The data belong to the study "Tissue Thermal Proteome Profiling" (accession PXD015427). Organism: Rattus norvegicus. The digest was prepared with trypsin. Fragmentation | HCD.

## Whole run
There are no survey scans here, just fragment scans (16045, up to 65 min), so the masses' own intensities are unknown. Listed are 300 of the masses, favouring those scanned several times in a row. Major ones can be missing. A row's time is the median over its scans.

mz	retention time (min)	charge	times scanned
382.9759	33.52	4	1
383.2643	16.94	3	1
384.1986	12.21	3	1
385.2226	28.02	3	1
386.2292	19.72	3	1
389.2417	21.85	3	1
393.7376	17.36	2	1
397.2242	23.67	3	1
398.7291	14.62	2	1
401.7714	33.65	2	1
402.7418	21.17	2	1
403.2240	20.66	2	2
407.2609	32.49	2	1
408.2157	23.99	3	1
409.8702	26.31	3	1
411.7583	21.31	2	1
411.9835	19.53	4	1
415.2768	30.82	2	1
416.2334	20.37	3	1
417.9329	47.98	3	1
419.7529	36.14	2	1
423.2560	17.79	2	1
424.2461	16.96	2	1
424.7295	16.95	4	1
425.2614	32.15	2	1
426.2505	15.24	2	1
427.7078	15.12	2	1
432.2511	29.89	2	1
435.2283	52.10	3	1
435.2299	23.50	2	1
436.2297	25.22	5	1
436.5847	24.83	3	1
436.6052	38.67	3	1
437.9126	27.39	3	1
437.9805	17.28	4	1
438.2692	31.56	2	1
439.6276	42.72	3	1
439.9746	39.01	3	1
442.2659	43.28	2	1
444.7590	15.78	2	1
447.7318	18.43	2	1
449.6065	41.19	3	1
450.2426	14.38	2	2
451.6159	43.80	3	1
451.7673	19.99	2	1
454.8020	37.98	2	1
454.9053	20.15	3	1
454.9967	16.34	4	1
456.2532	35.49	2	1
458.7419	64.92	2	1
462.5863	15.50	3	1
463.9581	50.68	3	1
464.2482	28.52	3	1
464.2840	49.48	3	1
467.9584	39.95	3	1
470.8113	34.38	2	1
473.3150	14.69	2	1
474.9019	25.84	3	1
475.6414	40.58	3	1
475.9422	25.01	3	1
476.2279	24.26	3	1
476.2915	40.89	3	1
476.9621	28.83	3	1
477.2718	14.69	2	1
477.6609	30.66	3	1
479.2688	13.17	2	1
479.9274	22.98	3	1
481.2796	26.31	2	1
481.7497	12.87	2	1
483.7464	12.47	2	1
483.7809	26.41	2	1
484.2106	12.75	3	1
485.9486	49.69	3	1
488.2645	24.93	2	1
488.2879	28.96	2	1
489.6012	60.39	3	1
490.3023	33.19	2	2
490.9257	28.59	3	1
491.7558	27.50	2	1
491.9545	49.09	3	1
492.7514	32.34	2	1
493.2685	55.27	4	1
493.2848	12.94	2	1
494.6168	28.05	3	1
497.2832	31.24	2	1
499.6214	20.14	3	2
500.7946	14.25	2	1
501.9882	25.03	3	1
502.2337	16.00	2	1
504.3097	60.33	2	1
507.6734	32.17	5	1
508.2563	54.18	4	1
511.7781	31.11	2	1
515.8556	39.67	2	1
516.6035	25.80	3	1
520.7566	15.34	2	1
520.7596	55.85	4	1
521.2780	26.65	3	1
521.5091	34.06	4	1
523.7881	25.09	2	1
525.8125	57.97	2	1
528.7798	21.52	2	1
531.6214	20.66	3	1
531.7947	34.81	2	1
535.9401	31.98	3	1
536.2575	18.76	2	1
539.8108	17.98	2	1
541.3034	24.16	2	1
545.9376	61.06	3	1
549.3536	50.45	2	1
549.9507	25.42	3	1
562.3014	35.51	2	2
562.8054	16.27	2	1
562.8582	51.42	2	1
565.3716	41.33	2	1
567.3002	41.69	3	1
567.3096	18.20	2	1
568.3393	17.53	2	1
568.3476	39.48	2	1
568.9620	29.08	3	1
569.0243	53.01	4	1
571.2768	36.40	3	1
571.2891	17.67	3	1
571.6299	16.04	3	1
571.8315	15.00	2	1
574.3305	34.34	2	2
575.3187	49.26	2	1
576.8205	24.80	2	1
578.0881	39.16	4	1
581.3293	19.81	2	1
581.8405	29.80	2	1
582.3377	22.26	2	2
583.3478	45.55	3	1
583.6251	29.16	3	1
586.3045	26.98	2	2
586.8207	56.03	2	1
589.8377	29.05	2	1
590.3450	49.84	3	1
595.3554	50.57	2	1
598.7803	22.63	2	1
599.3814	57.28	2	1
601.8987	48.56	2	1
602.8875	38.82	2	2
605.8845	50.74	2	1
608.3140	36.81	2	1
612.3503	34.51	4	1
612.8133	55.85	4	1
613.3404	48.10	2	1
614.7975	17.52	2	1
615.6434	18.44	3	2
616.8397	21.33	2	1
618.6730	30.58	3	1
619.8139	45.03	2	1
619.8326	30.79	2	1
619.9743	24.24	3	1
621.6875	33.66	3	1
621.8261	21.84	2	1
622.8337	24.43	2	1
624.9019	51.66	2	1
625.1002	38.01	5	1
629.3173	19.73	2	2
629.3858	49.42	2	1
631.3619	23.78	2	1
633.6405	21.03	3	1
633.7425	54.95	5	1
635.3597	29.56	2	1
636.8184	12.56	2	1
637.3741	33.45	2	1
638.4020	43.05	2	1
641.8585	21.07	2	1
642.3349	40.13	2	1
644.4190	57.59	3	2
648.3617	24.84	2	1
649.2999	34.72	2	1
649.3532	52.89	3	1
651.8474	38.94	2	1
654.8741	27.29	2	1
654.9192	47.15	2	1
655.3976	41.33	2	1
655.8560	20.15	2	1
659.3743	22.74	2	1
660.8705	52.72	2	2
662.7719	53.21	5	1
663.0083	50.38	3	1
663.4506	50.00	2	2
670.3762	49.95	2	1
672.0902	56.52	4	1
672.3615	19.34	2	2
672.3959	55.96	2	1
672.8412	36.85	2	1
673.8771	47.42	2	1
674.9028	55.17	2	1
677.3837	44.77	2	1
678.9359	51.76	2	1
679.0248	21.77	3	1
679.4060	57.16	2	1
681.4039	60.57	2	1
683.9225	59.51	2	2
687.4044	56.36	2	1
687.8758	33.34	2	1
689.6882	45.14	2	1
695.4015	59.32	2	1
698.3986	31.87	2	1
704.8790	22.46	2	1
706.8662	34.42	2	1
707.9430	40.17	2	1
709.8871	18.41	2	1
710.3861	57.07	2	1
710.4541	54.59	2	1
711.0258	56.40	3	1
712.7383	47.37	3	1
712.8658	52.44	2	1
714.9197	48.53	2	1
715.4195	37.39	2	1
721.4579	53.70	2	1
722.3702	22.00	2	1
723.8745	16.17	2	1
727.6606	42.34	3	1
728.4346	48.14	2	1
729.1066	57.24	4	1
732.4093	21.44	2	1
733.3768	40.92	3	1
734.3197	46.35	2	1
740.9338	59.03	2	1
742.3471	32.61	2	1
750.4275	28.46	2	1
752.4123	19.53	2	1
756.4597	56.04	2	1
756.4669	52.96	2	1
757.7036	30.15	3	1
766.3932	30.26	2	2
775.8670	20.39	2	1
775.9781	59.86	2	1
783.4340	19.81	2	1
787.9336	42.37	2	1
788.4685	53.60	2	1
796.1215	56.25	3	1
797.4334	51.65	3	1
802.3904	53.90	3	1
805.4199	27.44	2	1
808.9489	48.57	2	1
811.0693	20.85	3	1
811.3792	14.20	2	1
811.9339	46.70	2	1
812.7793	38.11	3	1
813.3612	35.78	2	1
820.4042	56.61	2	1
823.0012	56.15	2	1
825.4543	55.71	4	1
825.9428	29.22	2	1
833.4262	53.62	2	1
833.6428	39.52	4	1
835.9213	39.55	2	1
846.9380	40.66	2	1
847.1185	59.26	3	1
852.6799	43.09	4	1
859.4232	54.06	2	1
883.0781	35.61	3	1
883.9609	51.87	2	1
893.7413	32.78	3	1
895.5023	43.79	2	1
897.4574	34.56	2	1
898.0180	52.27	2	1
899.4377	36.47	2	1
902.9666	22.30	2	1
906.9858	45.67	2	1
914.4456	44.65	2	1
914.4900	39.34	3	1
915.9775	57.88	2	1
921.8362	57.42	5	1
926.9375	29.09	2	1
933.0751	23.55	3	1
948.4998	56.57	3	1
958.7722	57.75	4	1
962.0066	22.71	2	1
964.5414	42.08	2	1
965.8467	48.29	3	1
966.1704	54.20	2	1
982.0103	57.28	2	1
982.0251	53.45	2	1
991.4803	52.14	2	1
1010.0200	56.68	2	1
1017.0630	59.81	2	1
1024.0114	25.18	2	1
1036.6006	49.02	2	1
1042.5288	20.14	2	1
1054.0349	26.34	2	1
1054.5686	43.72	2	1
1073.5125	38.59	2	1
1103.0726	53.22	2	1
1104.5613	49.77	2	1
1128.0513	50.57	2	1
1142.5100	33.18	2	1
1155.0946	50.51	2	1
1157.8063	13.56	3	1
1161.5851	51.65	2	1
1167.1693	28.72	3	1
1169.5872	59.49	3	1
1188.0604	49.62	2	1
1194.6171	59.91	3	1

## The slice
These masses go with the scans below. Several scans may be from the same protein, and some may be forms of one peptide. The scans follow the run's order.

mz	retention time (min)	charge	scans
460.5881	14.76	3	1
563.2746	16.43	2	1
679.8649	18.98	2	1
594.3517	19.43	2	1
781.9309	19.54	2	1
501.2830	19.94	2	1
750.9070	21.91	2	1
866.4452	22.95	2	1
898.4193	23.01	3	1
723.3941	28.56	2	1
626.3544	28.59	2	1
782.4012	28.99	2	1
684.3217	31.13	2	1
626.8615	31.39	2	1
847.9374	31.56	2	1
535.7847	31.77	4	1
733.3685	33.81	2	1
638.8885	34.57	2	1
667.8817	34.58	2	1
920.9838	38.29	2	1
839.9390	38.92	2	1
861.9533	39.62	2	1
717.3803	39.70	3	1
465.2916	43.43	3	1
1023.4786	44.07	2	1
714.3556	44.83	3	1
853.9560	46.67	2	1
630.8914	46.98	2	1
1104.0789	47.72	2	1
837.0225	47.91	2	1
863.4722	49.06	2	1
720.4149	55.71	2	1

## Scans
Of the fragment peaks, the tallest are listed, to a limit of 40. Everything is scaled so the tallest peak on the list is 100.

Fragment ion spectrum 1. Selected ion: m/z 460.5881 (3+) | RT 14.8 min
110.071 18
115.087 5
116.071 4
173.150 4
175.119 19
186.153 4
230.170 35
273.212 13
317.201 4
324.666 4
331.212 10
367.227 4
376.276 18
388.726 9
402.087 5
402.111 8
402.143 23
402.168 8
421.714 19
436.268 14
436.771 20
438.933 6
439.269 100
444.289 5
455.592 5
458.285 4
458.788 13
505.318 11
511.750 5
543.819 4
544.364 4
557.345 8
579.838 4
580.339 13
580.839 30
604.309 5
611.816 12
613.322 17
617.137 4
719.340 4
Matched peaks: whole tag = 230.17, b1 = 317.20, y3 2+ = 331.21, y1 = 376.28, y4 2+ = 388.73, y2 = 505.32, b4 = 604.31, b5 = 719.34
Candidate: (+229.16)-SASEDREK(+229.16)
Certainty: fairly high, 90%
Protein: AP-3 complex subunit beta (Ap3b1, A0ABK0LIE5)

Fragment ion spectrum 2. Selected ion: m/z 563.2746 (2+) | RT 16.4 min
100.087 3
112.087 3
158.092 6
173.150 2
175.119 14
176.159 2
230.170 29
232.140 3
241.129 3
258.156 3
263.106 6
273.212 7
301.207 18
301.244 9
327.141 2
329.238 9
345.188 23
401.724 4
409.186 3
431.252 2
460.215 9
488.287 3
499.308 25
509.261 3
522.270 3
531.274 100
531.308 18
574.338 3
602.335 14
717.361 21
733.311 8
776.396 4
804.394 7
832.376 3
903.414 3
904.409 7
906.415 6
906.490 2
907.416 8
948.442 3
Matched peaks: Imm-R-NH3 = 112.09, y1-NH3 = 158.09, y1 = 175.12, whole tag = 230.17, y2-CH4SO = 258.16, a1 = 301.24, b1 = 329.24, y3-CH4SO = 345.19, y3 = 409.19, y4-CH4SO = 460.22, precursor-CH4SO 2+ = 531.27, a4 = 574.34, b4 = 602.34, b5 = 717.36, y7-CH4SO = 733.31, a6 = 776.40, b6 = 804.39
Candidate: (+229.16)-VTGDDSM(+15.99)R
Certainty: high, 99%
Protein: Filamin A (Flna, A0A8I5ZV49)

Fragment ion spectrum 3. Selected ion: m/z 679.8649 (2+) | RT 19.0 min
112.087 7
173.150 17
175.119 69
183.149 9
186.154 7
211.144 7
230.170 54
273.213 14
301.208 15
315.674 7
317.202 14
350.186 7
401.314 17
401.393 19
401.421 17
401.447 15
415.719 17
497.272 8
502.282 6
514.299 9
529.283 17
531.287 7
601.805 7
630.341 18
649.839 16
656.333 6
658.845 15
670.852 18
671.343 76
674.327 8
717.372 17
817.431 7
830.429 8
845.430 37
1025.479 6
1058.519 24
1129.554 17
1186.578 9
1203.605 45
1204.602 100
Matched peaks: Imm-R-NH3 = 112.09, y1 = 175.12, whole tag = 230.17, a1 = 273.21, b1 = 301.21, y4-NH3 = 497.27, b3 = 502.28, y4 = 514.30, b4 = 630.34, b5 = 717.37, a6 = 817.43, b6 = 845.43, y9 = 1058.52
Candidate: (+229.16)-ASNQSQPLER
Certainty: high, 99%
Protein: Oxysterol-binding protein (Osbpl2, A6KMB6)

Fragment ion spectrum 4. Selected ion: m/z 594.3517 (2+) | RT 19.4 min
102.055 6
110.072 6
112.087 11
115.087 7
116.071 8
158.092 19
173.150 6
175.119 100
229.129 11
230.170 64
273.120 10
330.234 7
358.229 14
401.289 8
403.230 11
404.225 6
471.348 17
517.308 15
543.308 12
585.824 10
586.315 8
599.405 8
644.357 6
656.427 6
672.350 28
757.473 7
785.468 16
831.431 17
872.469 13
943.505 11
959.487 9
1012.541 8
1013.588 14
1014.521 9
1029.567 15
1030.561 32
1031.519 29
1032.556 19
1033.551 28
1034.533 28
Matched peaks: Imm-E = 102.06, Imm-R-NH3 = 112.09, y1-NH3 = 158.09, y1 = 175.12, whole tag = 230.17, y2-NH3 = 273.12, y3 = 403.23, b2 = 471.35, b3 = 599.41, b4 = 656.43, a5 = 757.47, b5 = 785.47, b7 = 1013.59
Candidate: K(+229.16)LQGEIDR
Certainty: low, 45%
Alternative assignments: (+229.16)-KLQGEIDR [very low, 10%]
Same sequence; the site is what is uncertain.
Protein: CCR4-NOT transcription complex, subunit 3 (Cnot3, D3ZUV9), if the peptide is right

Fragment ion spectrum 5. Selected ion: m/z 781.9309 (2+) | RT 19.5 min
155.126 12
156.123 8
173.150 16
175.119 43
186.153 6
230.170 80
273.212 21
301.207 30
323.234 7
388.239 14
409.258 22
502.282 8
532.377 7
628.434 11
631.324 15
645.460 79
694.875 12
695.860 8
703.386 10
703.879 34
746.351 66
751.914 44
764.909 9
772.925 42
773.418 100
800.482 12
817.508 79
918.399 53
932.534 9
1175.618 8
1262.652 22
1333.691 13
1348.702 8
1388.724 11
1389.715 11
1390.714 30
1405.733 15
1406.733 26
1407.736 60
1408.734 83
Matched peaks: y1 = 175.12, whole tag = 230.17, a1 = 273.21, b1 = 301.21, b2 = 388.24, y5 2+ = 409.26, b3 = 502.28, y2 = 532.38, y3-NH3 = 628.43, b4 = 631.32, y3 = 645.46, b9 2+ = 694.88, b5 = 746.35, precursor-H2O 2+ = 772.93, precursor-NH3 2+ = 773.42, y5-NH3 = 800.48, y5 = 817.51, b7 = 918.40, y6 = 932.53, y8 = 1175.62, y9 = 1262.65
Candidate: (+229.16)-ASNEDGDIK(+229.16)R
Certainty: high, 99%
Protein: SUMO-activating enzyme subunit 2 (Uba2, B1WC32)

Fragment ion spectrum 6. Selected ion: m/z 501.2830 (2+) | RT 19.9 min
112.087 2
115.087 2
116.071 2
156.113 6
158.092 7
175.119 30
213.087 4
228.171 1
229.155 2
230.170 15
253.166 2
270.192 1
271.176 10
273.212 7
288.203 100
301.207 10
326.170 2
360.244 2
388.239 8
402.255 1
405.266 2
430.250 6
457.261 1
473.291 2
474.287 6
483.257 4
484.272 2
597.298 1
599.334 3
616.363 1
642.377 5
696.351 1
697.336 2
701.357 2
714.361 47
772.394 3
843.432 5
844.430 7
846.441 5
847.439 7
Matched peaks: Imm-R-NH3 = 112.09, y1-NH3 = 158.09, y1 = 175.12, int PD = 213.09, whole tag = 230.17, y2-H2O = 270.19, y2-NH3 = 271.18, a1 = 273.21, y2 = 288.20, b1 = 301.21, int PDL = 326.17, a2 = 360.24, b2 = 388.24, a3 = 474.29, y4-NH3 = 483.26, b3-H2O = 484.27, y5-NH3 = 597.30, b4 = 599.33, b5-H2O = 696.35, b5-NH3 = 697.34, y6 = 701.36, b5 = 714.36
Candidate: (+229.16)-ASNPDLR
Certainty: high, 98%
Protein: non-specific serine/threonine protein kinase (Tnik, A0A8I5ZQ07)

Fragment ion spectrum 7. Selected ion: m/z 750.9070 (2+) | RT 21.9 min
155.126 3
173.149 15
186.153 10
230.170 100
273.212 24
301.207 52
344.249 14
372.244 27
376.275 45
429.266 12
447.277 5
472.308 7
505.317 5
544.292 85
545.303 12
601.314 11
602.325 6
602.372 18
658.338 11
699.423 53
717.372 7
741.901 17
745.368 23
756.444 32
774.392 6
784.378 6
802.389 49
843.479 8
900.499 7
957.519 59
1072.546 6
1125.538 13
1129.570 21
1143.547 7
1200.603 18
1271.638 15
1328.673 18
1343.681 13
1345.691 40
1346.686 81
Matched peaks: whole tag = 230.17, a1 = 273.21, b1 = 301.21, a2 = 344.25, b2 = 372.24, y1 = 376.28, b3 = 429.27, y2 = 505.32, b4 = 544.29, b5 = 601.31, y3 = 602.37, b6 = 658.34, y4 = 699.42, a7 = 717.37, precursor-H2O 2+ = 741.90, b7 = 745.37, y5 = 756.44, a8 = 774.39, b8-H2O = 784.38, b8 = 802.39, y6 = 843.48, y7 = 900.50, y8 = 957.52, y9 = 1072.55, b11 = 1125.54, y10 = 1129.57, y11 = 1200.60
Candidate: (+229.16)-AAGDGGSGPPEK(+229.16)
Certainty: high, 99%
Protein: E3 ubiquitin-protein ligase BRE1B (Rnf40, Q8CJB9)

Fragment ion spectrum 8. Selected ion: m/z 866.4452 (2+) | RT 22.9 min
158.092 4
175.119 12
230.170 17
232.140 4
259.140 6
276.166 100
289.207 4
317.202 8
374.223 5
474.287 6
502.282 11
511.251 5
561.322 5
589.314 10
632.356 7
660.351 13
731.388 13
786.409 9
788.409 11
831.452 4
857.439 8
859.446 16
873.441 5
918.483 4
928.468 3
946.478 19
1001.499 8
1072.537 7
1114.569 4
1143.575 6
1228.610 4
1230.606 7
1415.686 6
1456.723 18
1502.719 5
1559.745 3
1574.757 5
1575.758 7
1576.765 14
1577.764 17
Matched peaks: y1-NH3 = 158.09, y1 = 175.12, whole tag = 230.17, y2-NH3 = 259.14, y2 = 276.17, a1 = 289.21, b1 = 317.20, b2 = 374.22, a3 = 474.29, b3 = 502.28, int PAGGID = 511.25, a4 = 561.32, b4 = 589.31, a5 = 632.36, b5 = 660.35, b6 = 731.39, y8 = 786.41, b7 = 788.41, a8 = 831.45, precursor-H2O 2+ = 857.44, b8 = 859.45, y9 = 873.44, a9 = 918.48, b9-H2O = 928.47, b9 = 946.48, y11 = 1001.50, y12 = 1072.54, b11 = 1114.57, y13 = 1143.58, b13 = 1228.61, y14 = 1230.61, y16 = 1415.69, b15 = 1456.72
Candidate: (+229.16)-SGQSAAGASPAGGIDTR
Certainty: high, 99%
Protein: Filamin A (Flna, A0A8I5ZV49)

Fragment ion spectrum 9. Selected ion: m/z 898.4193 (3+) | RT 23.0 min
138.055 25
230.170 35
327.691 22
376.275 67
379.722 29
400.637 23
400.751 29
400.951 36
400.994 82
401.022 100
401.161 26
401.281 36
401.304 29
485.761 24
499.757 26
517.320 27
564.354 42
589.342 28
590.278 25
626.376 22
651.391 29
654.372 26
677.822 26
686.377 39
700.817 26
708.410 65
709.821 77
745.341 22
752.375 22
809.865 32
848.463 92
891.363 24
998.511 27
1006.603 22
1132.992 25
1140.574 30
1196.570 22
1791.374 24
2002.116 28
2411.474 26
Matched peaks: whole tag = 230.17, b4 2+ = 327.69, y1 = 376.28, b7 2+ = 499.76, b3 = 517.32, y3 = 564.35, y4 = 651.39, b4 = 654.37, b11-H2O 2+ = 700.82, y5 = 708.41, b11 2+ = 709.82, b12 2+ = 745.34, b13 2+ = 809.87, y7-CH4SO = 848.46, b7 = 998.51, y9-CH4SO = 1140.57, b9-CH4SO = 1196.57
Candidate: (+229.16)-VSTHSQEM(+15.99)DTGAEYGM(+15.99)GSSTK(+229.16)
Certainty: high, 99%
Protein: non-specific serine/threonine protein kinase (Tnik, A0A8I5ZQ07)

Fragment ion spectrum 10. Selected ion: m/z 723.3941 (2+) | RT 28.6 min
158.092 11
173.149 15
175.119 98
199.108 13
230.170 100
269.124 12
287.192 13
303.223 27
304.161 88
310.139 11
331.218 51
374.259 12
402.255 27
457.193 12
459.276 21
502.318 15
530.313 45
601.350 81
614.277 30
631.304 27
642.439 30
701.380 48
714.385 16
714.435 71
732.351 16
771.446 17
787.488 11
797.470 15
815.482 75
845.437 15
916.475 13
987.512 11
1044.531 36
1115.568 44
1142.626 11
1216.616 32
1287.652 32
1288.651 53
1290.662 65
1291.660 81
Matched peaks: y1-NH3 = 158.09, y1 = 175.12, int TP = 199.11, whole tag = 230.17, a1 = 303.22, y2 = 304.16, b1 = 331.22, a2 = 374.26, b2 = 402.26, int PTEE = 457.19, b3 = 459.28, a4 = 502.32, b4 = 530.31, b5 = 601.35, y5-NH3 = 614.28, y5 = 631.30, precursor-H2O 2+ = 714.39, b6 = 714.44, y6 = 732.35, a7 = 787.49, b7-H2O = 797.47, b7 = 815.48, y7 = 845.44, y8 = 916.48, y9 = 987.51, y10 = 1044.53, y11 = 1115.57, b10 = 1142.63
Candidate: (+229.16)-TAGAALTPTEER
Certainty: high, 99%
Protein: Unconventional myosin-IXb (Myo9b, Q63358)

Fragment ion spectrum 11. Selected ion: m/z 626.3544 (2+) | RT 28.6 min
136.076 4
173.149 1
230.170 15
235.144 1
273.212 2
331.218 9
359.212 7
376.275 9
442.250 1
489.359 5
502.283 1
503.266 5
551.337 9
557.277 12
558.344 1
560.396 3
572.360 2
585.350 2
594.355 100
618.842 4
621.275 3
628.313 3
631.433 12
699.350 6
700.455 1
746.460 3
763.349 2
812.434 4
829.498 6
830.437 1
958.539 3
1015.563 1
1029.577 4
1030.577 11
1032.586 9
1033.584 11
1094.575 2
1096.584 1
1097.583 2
Matched peaks: whole tag = 230.17, a1 = 331.22, b1 = 359.21, y1 = 376.28, b2-CH4SO = 442.25, y2 = 489.36, b3-CH4SO = 557.28, y3 = 560.40, precursor-CH4SO 2+ = 594.36, b3 = 621.28, b4-CH4SO = 628.31, y4 = 631.43, b5-CH4SO = 699.35, y5 = 746.46, b5 = 763.35, b6-CH4SO = 812.43, y6-CH4SO = 829.50
Candidate: (+229.16)-EM(+15.99)DAALK(+229.16)
Certainty: high, 99%
Protein: Inter-alpha-trypsin inhibitor heavy chain H3 (Itih3, Q63416)

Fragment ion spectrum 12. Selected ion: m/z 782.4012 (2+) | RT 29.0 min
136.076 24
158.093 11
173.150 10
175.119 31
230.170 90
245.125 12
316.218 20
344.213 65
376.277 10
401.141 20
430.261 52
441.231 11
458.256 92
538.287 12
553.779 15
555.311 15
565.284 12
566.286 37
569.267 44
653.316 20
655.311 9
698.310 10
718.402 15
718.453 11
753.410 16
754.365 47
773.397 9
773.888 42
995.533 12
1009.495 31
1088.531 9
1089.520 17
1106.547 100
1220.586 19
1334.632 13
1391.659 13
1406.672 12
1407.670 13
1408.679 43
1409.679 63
Matched peaks: Imm-Y = 136.08, y1-NH3 = 158.09, y1 = 175.12, whole tag = 230.17, y2-NH3 = 245.13, a1 = 316.22, b1 = 344.21, a2 = 430.26, b2-NH3 = 441.23, b2 = 458.26, b3-NH3 = 538.29, y10 2+ = 553.78, b3 = 555.31, y5 = 569.27, y6 = 698.31, b5 = 753.41, precursor-H2O 2+ = 773.40, precursor-NH3 2+ = 773.89, b7 = 995.53, y9 = 1009.50, y10-H2O = 1088.53, y10-NH3 = 1089.52, y10 = 1106.55, y11 = 1220.59
Candidate: (+229.16)-NNPPTLEGSYSR
Certainty: high, 99%
Protein: Serine/threonine-protein kinase 24 (Stk24, B0LT89)

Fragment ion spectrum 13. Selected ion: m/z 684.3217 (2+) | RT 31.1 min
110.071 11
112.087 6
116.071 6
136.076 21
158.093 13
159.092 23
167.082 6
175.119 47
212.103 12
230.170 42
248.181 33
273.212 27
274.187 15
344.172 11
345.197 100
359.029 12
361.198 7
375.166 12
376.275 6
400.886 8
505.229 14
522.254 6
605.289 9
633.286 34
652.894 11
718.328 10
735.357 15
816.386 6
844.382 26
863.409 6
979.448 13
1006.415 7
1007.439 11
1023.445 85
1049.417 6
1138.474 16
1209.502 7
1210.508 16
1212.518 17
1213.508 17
Matched peaks: Imm-R-NH3 = 112.09, Imm-Y = 136.08, y1-NH3 = 158.09, Imm-W = 159.09, y1 = 175.12, int PN = 212.10, whole tag = 230.17, y2-NH3 = 344.17, b1 = 345.20, y2 = 361.20, int PNY = 375.17, b2 = 505.23, a3 = 605.29, b3 = 633.29, y5-NH3 = 718.33, y5 = 735.36, a5 = 816.39, b5 = 844.38, y6 = 863.41, a6 = 979.45, y7-NH3 = 1006.42, b6 = 1007.44, y7 = 1023.45
Candidate: (+229.16)-N(+0.98)C(+57.02)QPNYWR
Certainty: high, 99%
Protein: N(4)-(Beta-N-acetylglucosaminyl)-L-asparaginase (Aga, P30919)

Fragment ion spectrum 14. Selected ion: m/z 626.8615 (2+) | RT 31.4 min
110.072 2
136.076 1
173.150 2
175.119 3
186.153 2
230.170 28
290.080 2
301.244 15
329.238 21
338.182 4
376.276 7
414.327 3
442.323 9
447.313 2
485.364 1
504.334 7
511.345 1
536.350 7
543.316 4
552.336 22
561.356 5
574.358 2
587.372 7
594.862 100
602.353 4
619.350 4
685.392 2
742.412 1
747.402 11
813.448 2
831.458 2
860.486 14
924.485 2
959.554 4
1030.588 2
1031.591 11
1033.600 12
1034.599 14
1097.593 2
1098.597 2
Matched peaks: whole tag = 230.17, a1 = 301.24, b1 = 329.24, y1 = 376.28, a2 = 414.33, b2 = 442.32, y2 = 447.31, y3 = 504.33, a3 = 574.36, y4-CH4SO = 587.37, precursor-CH4SO 2+ = 594.86, b3 = 602.35, b4-CH4SO = 685.39, b5-CH4SO = 742.41, y5-CH4SO = 747.40, b6-CH4SO = 813.45, y6-CH4SO = 860.49, y6 = 924.49
Candidate: (+229.16)-VIC(+57.02)M(+15.99)GAK(+229.16)
Certainty: high, 99%
Protein: gamma-glutamylcyclotransferase (Ggct, D3ZPV8)

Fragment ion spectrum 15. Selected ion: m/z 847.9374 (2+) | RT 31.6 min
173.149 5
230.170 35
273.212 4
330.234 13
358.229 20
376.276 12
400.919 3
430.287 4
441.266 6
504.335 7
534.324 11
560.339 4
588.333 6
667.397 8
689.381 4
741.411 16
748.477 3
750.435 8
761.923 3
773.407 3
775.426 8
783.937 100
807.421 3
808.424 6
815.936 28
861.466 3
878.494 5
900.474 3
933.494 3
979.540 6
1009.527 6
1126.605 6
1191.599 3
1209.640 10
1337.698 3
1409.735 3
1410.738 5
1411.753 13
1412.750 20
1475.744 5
Matched peaks: whole tag = 230.17, a1 = 330.23, b1 = 358.23, y1 = 376.28, b2-CH4SO = 441.27, y2 = 504.34, b3-CH4SO = 588.33, y3 = 667.40, b4-CH4SO = 689.38, y4-CH4SO = 750.44, precursor-CH4SO 2+ = 815.94, y5-CH4SO = 878.49, y6-CH4SO = 979.54, y7-CH4SO = 1126.61
Candidate: (+229.16)-QM(+15.99)FTQM(+15.99)YQK(+229.16)
Certainty: fairly high, 90%
Protein: Annexin (Anxa7, F7F6D1)

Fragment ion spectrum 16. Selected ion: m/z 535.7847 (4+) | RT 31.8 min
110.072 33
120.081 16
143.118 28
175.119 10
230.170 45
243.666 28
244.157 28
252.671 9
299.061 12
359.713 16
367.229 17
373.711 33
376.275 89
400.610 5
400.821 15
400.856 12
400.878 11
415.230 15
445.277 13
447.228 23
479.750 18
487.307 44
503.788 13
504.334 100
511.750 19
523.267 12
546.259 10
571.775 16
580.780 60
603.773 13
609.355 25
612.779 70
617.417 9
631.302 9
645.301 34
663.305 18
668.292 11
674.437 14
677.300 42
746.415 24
Matched peaks: Imm-H = 110.07, whole tag = 230.17, y2-NH3 2+ = 244.16, y2 2+ = 252.67, b1 = 367.23, b4 2+ = 373.71, y1 = 376.28, b5 2+ = 447.23, y2-NH3 = 487.31, y2 = 504.33, b6 2+ = 511.75, b8-H2O 2+ = 603.77, b3 = 609.36, b8 2+ = 612.78, y3 = 617.42, b9-H2O 2+ = 668.29, y4 = 674.44, b9 2+ = 677.30, b4 = 746.42
Candidate: (+229.16)-HIEHM(+15.99)ESDELGLQK(+229.16)
Certainty: high, 99%
Protein: E3 ubiquitin-protein ligase BRE1B (Rnf40, Q8CJB9)

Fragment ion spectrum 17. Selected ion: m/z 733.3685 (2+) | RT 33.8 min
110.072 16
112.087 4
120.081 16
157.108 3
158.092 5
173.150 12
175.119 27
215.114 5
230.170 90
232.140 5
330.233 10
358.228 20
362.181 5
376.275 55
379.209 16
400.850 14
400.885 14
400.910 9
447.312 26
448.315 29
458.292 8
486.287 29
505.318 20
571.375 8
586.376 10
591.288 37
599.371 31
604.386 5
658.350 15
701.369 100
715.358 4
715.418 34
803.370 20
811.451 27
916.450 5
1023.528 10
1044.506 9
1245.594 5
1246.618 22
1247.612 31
Matched peaks: Imm-R-NH3 = 112.09, Imm-F = 120.08, y1-H2O = 157.11, y1-NH3 = 158.09, y1 = 175.12, y2-NH3 = 215.11, whole tag = 230.17, y2 = 232.14, a1 = 330.23, b1 = 358.23, y3-NH3 = 362.18, y3 = 379.21, a2 = 458.29, b2 = 486.29, a3 = 571.38, y5-CH4SO = 591.29, b3 = 599.37, precursor-CH4SO 2+ = 701.37, y7-CH4SO = 803.37, b5 = 811.45, y8-CH4SO = 916.45, b7-CH4SO = 1023.53, y9-CH4SO = 1044.51
Candidate: (+229.16)-QQLPDM(+15.99)EFGR
Certainty: high, 99%
Protein: Peptidylprolyl isomerase domain and WD repeat-containing protein 1 (Ppwd1, A6I5F6)

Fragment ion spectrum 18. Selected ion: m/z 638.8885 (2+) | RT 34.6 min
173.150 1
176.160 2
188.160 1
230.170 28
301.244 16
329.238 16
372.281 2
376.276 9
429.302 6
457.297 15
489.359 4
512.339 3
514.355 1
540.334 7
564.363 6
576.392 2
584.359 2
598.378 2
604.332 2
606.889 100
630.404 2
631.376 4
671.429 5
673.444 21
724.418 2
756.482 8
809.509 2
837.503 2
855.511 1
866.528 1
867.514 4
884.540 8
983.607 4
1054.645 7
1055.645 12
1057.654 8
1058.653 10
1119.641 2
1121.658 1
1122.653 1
Matched peaks: whole tag = 230.17, a1 = 301.24, b1 = 329.24, y1 = 376.28, a2 = 429.30, b2 = 457.30, y2 = 489.36, b3-CH4SO = 540.33, y3 = 576.39, b3 = 604.33, precursor-CH4SO 2+ = 606.89, y4 = 673.44, b5-CH4SO = 724.42, y5-CH4SO = 756.48, b6-CH4SO = 837.50, y6-CH4SO = 884.54
Candidate: (+229.16)-VQM(+15.99)PSLK(+229.16)
Certainty: high, 99%
Protein: AHNAK nucleoprotein 2 (Ahnak2, A0A8I6AAE1)

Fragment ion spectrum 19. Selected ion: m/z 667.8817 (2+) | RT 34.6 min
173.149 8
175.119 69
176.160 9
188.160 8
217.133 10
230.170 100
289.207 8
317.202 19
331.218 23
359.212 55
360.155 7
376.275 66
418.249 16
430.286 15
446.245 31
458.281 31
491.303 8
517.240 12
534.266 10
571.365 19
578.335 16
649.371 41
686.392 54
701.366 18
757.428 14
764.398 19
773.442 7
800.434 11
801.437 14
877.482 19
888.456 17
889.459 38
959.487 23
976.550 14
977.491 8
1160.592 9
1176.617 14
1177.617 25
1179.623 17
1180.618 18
Matched peaks: whole tag = 230.17, a1 = 331.22, b1 = 359.21, y1 = 376.28, a2 = 430.29, b2 = 458.28, y2 = 491.30, b3 = 571.37, y3 = 578.34, y4 = 649.37, b4 = 686.39, b5 = 757.43, y5 = 764.40, y6 = 877.48, b7 = 959.49, y7 = 976.55
Candidate: (+229.16)-EVLDASDK(+229.16)
Certainty: high, 99%
Protein: Serine/threonine-protein kinase PRP4 homolog (Prp4k, Q5RKH1)

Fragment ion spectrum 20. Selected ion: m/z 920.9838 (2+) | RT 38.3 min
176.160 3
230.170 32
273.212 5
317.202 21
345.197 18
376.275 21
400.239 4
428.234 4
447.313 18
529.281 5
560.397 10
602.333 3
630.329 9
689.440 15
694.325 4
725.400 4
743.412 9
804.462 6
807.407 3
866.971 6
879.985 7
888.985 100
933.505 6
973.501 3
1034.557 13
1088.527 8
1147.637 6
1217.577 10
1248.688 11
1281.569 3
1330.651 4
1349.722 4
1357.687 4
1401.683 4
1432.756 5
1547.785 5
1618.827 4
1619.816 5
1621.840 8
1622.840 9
Matched peaks: whole tag = 230.17, a1 = 317.20, b1 = 345.20, y1 = 376.28, b2-CH4SO = 428.23, y2 = 447.31, b3-CH4SO = 529.28, y3 = 560.40, b4-CH4SO = 630.33, y4 = 689.44, b4 = 694.33, b5-CH4SO = 743.41, y5 = 804.46, b5 = 807.41, precursor-CH4SO 2+ = 888.99, y6 = 933.51, b7-CH4SO = 973.50, y7 = 1034.56, b8-CH4SO = 1088.53, y8 = 1147.64, b9-CH4SO = 1217.58, y9 = 1248.69, b9 = 1281.57, b10-CH4SO = 1330.65, y10 = 1349.72, b11-CH4SO = 1401.68
Candidate: (+229.16)-DM(+15.99)TTITEDEIAK(+229.16)
Certainty: high, 99%
Protein: Splicing factor Cactin (Cactin, B2GUU0)

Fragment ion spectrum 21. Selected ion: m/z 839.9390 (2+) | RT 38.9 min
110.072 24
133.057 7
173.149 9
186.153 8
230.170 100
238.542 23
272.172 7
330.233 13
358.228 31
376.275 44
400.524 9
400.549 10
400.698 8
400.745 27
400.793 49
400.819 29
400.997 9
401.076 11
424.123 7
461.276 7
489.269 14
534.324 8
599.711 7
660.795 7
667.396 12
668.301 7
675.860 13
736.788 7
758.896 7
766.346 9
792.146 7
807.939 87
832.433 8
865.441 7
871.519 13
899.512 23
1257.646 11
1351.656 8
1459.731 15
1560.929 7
Against scan 15, this peptide measures about 16.00 Da lighter. The peaks in common include that scan's b1, y1 and y3.
Matched peaks: whole tag = 230.17, a1 = 330.23, b1 = 358.23, y1 = 376.28, a2 = 461.28, b2 = 489.27, y3 = 667.40, precursor-CH4SO 2+ = 807.94, b5 = 865.44, y8-CH4SO = 1257.65
Candidate: (+229.16)-QMFTQM(+15.99)YQK(+229.16)
Certainty: high, 98%
Protein: Annexin (Anxa7, F7F6D1)

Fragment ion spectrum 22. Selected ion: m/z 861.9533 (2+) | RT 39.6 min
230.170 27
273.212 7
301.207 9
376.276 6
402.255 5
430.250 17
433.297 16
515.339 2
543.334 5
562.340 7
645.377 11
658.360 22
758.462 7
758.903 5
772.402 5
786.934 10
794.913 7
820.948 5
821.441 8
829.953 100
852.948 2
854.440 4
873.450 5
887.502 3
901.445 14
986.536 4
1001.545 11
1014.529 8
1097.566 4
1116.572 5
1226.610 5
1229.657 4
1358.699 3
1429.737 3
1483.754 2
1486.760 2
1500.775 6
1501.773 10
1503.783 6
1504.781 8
Matched peaks: whole tag = 230.17, a1 = 273.21, b1 = 301.21, y1 = 376.28, a2 = 402.26, b2 = 430.25, y2 = 433.30, a3 = 515.34, b3 = 543.33, y3 = 562.34, y4-CH4SO = 645.38, b4 = 658.36, y5-CH4SO = 758.46, b5 = 772.40, precursor-CH4SO 2+ = 829.95, precursor-H2O 2+ = 852.95, a6 = 873.45, y6-CH4SO = 887.50, b6 = 901.45, a7 = 986.54, y7-CH4SO = 1001.55, b7 = 1014.53, b8-CH4SO = 1097.57, y8-CH4SO = 1116.57, b9-CH4SO = 1226.61, y9-CH4SO = 1229.66, y10-CH4SO = 1358.70
Candidate: (+229.16)-AELDNELM(+15.99)EGK(+229.16)
Certainty: high, 99%
Protein: Serine/threonine-protein kinase PRP4 homolog (Prp4k, Q5RKH1)

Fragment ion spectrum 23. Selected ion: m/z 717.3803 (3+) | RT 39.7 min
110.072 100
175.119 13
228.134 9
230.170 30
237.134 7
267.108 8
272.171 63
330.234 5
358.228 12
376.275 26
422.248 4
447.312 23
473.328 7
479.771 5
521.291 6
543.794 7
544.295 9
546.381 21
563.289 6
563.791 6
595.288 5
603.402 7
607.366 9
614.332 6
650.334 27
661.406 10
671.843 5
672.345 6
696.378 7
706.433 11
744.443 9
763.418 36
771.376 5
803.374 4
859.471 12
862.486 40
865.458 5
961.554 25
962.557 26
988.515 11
Matched peaks: Imm-H = 110.07, whole tag = 230.17, int VH = 237.13, int HE = 267.11, a1 = 330.23, b1 = 358.23, y1 = 376.28, y2 = 447.31, b2 = 521.29, y3 = 546.38, y8-CH4SO 2+ = 563.29, y8-CH4SO 2+ isotope = 563.79, y8 2+ = 595.29, b8 2+ = 614.33, b3 = 650.33, y4 = 661.41, b9 2+ = 671.84, b9 2+ isotope = 672.35, y5-CH4SO = 744.44, b4 = 763.42, y6-CH4SO = 859.47, b5 = 862.49, b6 = 961.55, b6 isotope = 962.56, y7-CH4SO = 988.52
Candidate: (+229.16)-QYELVVHEDM(+15.99)DVAK(+229.16)
Certainty: high, 99%
Protein: NADPH--cytochrome P450 reductase (Por, P00388)

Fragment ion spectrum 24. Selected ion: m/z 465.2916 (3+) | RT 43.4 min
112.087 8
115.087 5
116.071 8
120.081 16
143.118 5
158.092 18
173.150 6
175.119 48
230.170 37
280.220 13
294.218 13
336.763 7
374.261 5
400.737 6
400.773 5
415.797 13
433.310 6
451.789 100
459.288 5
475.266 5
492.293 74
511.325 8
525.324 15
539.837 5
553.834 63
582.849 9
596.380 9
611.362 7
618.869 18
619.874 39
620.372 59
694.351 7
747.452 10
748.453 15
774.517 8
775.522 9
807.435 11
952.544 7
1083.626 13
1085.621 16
Matched peaks: Imm-R-NH3 = 112.09, Imm-F = 120.08, y1-NH3 = 158.09, y1 = 175.12, whole tag = 230.17, b1 2+ = 294.22, b4 2+ = 451.79, precursor-H2O 3+ = 459.29, y4-NH3 = 475.27, y4 = 492.29, b5 2+ = 525.32, b6 2+ = 553.83, y6 = 694.35, y7 = 807.44
Candidate: (+229.16)-K(+229.16)LSDFGIR
Certainty: high, 99%
Protein: SUMO-activating enzyme subunit 2 (Uba2, B1WC32)

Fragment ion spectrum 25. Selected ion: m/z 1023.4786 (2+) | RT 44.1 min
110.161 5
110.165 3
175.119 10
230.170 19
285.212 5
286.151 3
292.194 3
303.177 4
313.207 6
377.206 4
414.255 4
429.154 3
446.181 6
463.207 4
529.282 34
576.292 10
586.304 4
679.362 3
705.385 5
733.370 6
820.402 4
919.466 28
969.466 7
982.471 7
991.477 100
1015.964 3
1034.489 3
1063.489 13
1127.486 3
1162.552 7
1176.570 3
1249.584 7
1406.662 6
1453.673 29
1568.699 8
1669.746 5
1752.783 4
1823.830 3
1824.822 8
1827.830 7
Matched peaks: y1 = 175.12, whole tag = 230.17, y2-NH3 = 286.15, y2 = 303.18, b1 = 377.21, b2-CH4SO = 414.26, y3-NH3 = 446.18, y3 = 463.21, b3-CH4SO = 529.28, y4 = 576.29, b4-CH4SO = 586.30, b5-CH4SO = 733.37, b6-CH4SO = 820.40, y7 = 919.47, precursor-CH4SO 2+ = 991.48, y8 = 1034.49, b9-CH4SO = 1063.49, b9 = 1127.49, y10 = 1162.55, b10-CH4SO = 1176.57, y11 = 1249.58, b12-CH4SO = 1406.66, y13 = 1453.67, y14 = 1568.70, y15 = 1669.75
Candidate: (+229.16)-M(+15.99)TN(+0.98)GFSGADLTEIC(+57.02)QR
Certainty: high, 99%
Protein: Transitional endoplasmic reticulum ATPase (Vcp, P46462)

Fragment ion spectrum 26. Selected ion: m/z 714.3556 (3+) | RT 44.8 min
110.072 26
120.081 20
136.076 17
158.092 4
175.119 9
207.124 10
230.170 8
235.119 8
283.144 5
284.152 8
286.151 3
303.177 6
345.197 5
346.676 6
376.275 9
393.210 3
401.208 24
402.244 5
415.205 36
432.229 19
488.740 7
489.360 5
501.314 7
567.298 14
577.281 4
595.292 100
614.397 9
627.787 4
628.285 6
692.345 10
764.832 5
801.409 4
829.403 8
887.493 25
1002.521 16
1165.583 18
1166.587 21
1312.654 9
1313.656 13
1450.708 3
Matched peaks: Imm-H = 110.07, Imm-F = 120.08, Imm-Y = 136.08, y1-NH3 = 158.09, y1 = 175.12, int PH-CO = 207.12, whole tag = 230.17, int PH = 235.12, y3-NH3 = 286.15, y3 = 303.18, b1 = 345.20, y4 = 402.24, b5 2+ = 415.21, b2 = 432.23, b6 2+ = 488.74, y5 = 501.31, a3 = 567.30, b3-H2O = 577.28, b3 = 595.29, y6 = 614.40, b8 2+ = 627.79, b8 2+ isotope = 628.29, b4 = 692.35, a5 = 801.41, b5 = 829.40, y9 = 887.49, y10 = 1002.52, y11 = 1165.58, y11 isotope = 1166.59, y12 = 1312.65, y12 isotope = 1313.66
Candidate: (+229.16)-N(+0.98)SYPHFYDGSEIVVAGR
Certainty: high, 99%
Protein: Inter-alpha-trypsin inhibitor heavy chain H3 (Itih3, Q63416)

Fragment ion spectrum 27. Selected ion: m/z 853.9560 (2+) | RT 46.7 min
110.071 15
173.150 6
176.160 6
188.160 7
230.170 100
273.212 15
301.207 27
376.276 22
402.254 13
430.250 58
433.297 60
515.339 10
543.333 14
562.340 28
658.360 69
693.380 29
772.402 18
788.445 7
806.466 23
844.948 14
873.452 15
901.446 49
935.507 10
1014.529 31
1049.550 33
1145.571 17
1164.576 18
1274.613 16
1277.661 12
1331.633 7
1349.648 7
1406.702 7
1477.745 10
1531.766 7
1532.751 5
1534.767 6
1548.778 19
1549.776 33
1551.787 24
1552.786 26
Relative to scan 22, this peptide measures about 15.99 Da lighter. The peaks in common include that scan's b3, b4, b5, b6, b7, y1, y2 and y3.
Matched peaks: whole tag = 230.17, a1 = 273.21, b1 = 301.21, y1 = 376.28, a2 = 402.25, b2 = 430.25, y2 = 433.30, a3 = 515.34, b3 = 543.33, y3 = 562.34, b4 = 658.36, y4 = 693.38, b5 = 772.40, y5 = 806.47, precursor-H2O 2+ = 844.95, a6 = 873.45, b6 = 901.45, y6 = 935.51, b7 = 1014.53, y7 = 1049.55, b8 = 1145.57, y8 = 1164.58, b9 = 1274.61, y9 = 1277.66, b10 = 1331.63, y10 = 1406.70
Candidate: (+229.16)-AELDNELMEGK(+229.16)
Certainty: high, 99%
Protein: Serine/threonine-protein kinase PRP4 homolog (Prp4k, Q5RKH1)

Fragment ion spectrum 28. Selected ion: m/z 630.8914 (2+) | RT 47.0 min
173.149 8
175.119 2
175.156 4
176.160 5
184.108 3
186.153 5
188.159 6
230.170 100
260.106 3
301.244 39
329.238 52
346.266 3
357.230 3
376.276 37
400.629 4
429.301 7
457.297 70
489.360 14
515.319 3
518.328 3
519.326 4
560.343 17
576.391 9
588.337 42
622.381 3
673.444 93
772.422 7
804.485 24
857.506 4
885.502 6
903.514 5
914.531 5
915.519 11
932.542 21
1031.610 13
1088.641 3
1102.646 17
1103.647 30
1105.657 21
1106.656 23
Compared with scan 18, the neutral mass is about 15.99 Da lighter. The peaks in common include that scan's b1, b2, y1, y2, y3 and y4. Moved by the same mass: scan 18's b3 to 588.34.
Matched peaks: whole tag = 230.17, int QM = 260.11, a1 = 301.24, b1 = 329.24, y1 = 376.28, a2 = 429.30, b2 = 457.30, y2 = 489.36, a3 = 560.34, y3 = 576.39, b3 = 588.34, precursor-NH3 2+ = 622.38, y4 = 673.44, b5 = 772.42, y5 = 804.49, a6 = 857.51, b6 = 885.50, y6-H2O = 914.53, y6-NH3 = 915.52, y6 = 932.54
Candidate: (+229.16)-VQMPSLK(+229.16)
Certainty: high, 99%
Protein: AHNAK nucleoprotein 2 (Ahnak2, A0A8I6AAE1)

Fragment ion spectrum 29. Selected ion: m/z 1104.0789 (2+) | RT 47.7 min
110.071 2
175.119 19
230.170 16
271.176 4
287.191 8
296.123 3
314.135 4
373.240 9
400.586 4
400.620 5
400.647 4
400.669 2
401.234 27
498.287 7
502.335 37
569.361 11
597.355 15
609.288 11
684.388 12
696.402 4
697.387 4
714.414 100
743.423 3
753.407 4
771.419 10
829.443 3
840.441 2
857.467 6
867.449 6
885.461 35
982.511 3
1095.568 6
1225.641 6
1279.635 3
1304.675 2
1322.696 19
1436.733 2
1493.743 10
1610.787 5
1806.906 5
Matched peaks: y1 = 175.12, whole tag = 230.17, y2-NH3 = 271.18, b1 = 287.19, int PDT-H2O = 296.12, int PDT = 314.14, a2 = 373.24, b2 = 401.23, b3 = 498.29, y4 = 502.34, a4 = 569.36, b4 = 597.36, int PPAEVD = 609.29, b5 = 684.39, y6-H2O = 696.40, y6-NH3 = 697.39, y6 = 714.41, a6 = 743.42, b6-H2O = 753.41, b6 = 771.42, y7 = 829.44, a7 = 857.47, b7-H2O = 867.45, b7 = 885.46, b8 = 982.51, precursor-NH3 2+ = 1095.57, y11 = 1225.64, y12-H2O = 1304.68, y12 = 1322.70, y13 = 1436.73, b13 = 1493.74, y15 = 1610.79
Candidate: (+229.16)-GNPVSSNPPAEVDPDTILR
Certainty: high, 99%
Protein: Polymerase delta-interacting protein 3 (Poldip3, A6HT84)

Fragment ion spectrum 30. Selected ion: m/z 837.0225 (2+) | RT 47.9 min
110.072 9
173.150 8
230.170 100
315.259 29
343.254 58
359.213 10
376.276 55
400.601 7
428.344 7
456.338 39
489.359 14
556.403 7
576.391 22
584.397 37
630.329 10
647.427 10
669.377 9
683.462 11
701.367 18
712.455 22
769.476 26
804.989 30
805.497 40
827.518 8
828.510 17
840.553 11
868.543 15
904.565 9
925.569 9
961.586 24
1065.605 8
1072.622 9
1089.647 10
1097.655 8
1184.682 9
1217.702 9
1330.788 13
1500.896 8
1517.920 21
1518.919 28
Matched peaks: whole tag = 230.17, a1 = 315.26, b1 = 343.25, y1 = 376.28, a2 = 428.34, b2 = 456.34, y2 = 489.36, a3 = 556.40, y3 = 576.39, b3 = 584.40, y4 = 647.43, b4 = 712.46, b5 = 769.48, y6 = 805.50, precursor-NH3 2+ = 828.51, a6 = 840.55, b6 = 868.54, y7 = 904.57, b7 = 925.57, y8 = 961.59, y9-NH3 = 1072.62, y9 = 1089.65, b9 = 1097.66, b10 = 1184.68, y10 = 1217.70, y11 = 1330.79
Candidate: (+229.16)-LLQQGVGTASIK(+229.16)
Certainty: high, 99%
Protein: GATA zinc finger domain containing 2A (Gatad2a, A0ABK0LDI1)

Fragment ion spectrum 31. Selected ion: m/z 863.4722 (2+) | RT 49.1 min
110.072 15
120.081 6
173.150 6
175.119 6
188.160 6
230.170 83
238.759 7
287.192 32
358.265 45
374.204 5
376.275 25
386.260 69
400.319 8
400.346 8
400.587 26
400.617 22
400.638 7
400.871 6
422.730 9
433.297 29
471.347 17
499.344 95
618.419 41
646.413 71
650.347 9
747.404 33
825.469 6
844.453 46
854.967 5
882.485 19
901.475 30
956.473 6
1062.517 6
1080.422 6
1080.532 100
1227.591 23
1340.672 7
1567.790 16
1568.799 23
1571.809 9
Matched peaks: no ion series assigned
Candidate: unknown

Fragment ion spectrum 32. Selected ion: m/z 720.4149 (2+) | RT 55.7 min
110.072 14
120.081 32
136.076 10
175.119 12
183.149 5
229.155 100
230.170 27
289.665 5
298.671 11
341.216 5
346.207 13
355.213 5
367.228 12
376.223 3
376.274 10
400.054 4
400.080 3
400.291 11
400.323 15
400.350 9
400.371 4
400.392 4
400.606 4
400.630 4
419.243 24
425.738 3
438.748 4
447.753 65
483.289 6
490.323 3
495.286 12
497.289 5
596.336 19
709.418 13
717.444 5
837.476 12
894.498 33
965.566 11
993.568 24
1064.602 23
Matched peaks: Imm-H = 110.07, Imm-F = 120.08, y2 = 229.16, whole tag = 230.17, b1 = 367.23, y3 = 376.22, b5 2+ = 419.24, b6-H2O 2+ = 438.75, b6 2+ = 447.75, b2 = 495.29, b7 2+ = 497.29, b3 = 596.34, b4 = 709.42, b5 = 837.48, b6 = 894.50, a7 = 965.57, b7 = 993.57, b8 = 1064.60
Candidate: (+229.16)-HQTLQGVAFPI
Certainty: high, 99%
Protein: Twinfilin-1 (Twf1, Q5RJR2)

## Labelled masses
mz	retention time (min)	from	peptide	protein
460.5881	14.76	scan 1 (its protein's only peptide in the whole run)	(+229.16)-SASEDREK(+229.16)	Ap3b1 (rests on one peptide)
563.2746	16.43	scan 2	(+229.16)-VTGDDSM(+15.99)R	Flna
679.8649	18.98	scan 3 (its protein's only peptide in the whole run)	(+229.16)-ASNQSQPLER	Osbpl2 (rests on one peptide)
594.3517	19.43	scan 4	K(+229.16)LQGEIDR (only a guess)	Cnot3, if the peptide is right
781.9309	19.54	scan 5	(+229.16)-ASNEDGDIK(+229.16)R	Uba2
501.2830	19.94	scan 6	(+229.16)-ASNPDLR	Tnik
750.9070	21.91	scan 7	(+229.16)-AAGDGGSGPPEK(+229.16)	Rnf40
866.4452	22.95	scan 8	(+229.16)-SGQSAAGASPAGGIDTR	Flna
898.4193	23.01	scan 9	(+229.16)-VSTHSQEM(+15.99)DTGAEYGM(+15.99)GSSTK(+229.16)	Tnik
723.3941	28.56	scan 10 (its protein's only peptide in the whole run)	(+229.16)-TAGAALTPTEER	Myo9b (rests on one peptide)
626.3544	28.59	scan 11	(+229.16)-EM(+15.99)DAALK(+229.16)	Itih3
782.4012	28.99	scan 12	(+229.16)-NNPPTLEGSYSR	Stk24
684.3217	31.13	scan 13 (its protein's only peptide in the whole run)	(+229.16)-N(+0.98)C(+57.02)QPNYWR	Aga (rests on one peptide)
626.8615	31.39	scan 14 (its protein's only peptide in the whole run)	(+229.16)-VIC(+57.02)M(+15.99)GAK(+229.16)	Ggct (rests on one peptide)
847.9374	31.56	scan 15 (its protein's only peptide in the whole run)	(+229.16)-QM(+15.99)FTQM(+15.99)YQK(+229.16)	Anxa7 (rests on one peptide)
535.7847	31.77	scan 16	(+229.16)-HIEHM(+15.99)ESDELGLQK(+229.16)	Rnf40
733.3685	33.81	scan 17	(+229.16)-QQLPDM(+15.99)EFGR	Ppwd1
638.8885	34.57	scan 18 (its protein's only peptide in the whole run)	(+229.16)-VQM(+15.99)PSLK(+229.16)	Ahnak2 (rests on one peptide)
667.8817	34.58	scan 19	(+229.16)-EVLDASDK(+229.16)	Prp4k
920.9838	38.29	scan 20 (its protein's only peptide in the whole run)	(+229.16)-DM(+15.99)TTITEDEIAK(+229.16)	Cactin (rests on one peptide)
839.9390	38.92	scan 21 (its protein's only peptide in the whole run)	(+229.16)-QMFTQM(+15.99)YQK(+229.16)	Anxa7 (rests on one peptide)
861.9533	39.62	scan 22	(+229.16)-AELDNELM(+15.99)EGK(+229.16)	Prp4k
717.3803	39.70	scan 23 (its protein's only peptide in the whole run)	(+229.16)-QYELVVHEDM(+15.99)DVAK(+229.16)	Por (rests on one peptide)
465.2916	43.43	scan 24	(+229.16)-K(+229.16)LSDFGIR	Uba2
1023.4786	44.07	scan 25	(+229.16)-M(+15.99)TN(+0.98)GFSGADLTEIC(+57.02)QR	Vcp
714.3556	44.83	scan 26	(+229.16)-N(+0.98)SYPHFYDGSEIVVAGR	Itih3
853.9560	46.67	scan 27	(+229.16)-AELDNELMEGK(+229.16)	Prp4k
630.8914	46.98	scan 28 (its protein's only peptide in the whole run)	(+229.16)-VQMPSLK(+229.16)	Ahnak2 (rests on one peptide)
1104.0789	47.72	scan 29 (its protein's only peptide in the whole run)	(+229.16)-GNPVSSNPPAEVDPDTILR	Poldip3 (rests on one peptide)
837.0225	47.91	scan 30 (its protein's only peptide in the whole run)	(+229.16)-LLQQGVGTASIK(+229.16)	Gatad2a (rests on one peptide)
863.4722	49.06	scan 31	unassigned	-
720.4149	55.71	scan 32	(+229.16)-HQTLQGVAFPI	Twf1

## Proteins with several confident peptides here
- Scans 2 and 8: 2 peptides of Filamin A (Flna, A0A8I5ZV49). These scans cover residues 8-24 and 1952-1959 of its 2647 residues.
- Scans 5 and 24: 2 peptides of SUMO-activating enzyme subunit 2 (Uba2, B1WC32). These scans cover residues 228-237 and 504-511 of its 639 residues.
- Scans 6 and 9: 2 peptides of non-specific serine/threonine protein kinase (Tnik, A0A8I5ZQ07). These scans cover residues 677-683 and 913-933 of its 1323 residues.
- Scans 7 and 16: 2 peptides of E3 ubiquitin-protein ligase BRE1B (Rnf40, Q8CJB9). These scans cover residues 9-20 and 427-440 of its 1002 residues.
- Scans 11 and 26: 2 peptides of Inter-alpha-trypsin inhibitor heavy chain H3 (Itih3, Q63416). These scans cover residues 490-506 and 538-544 of its 887 residues.
- Scans 19, 22 and 27: 2 peptides of Serine/threonine-protein kinase PRP4 homolog (Prp4k, Q5RKH1). These scans cover residues 83-90 and 119-129 of its 1007 residues.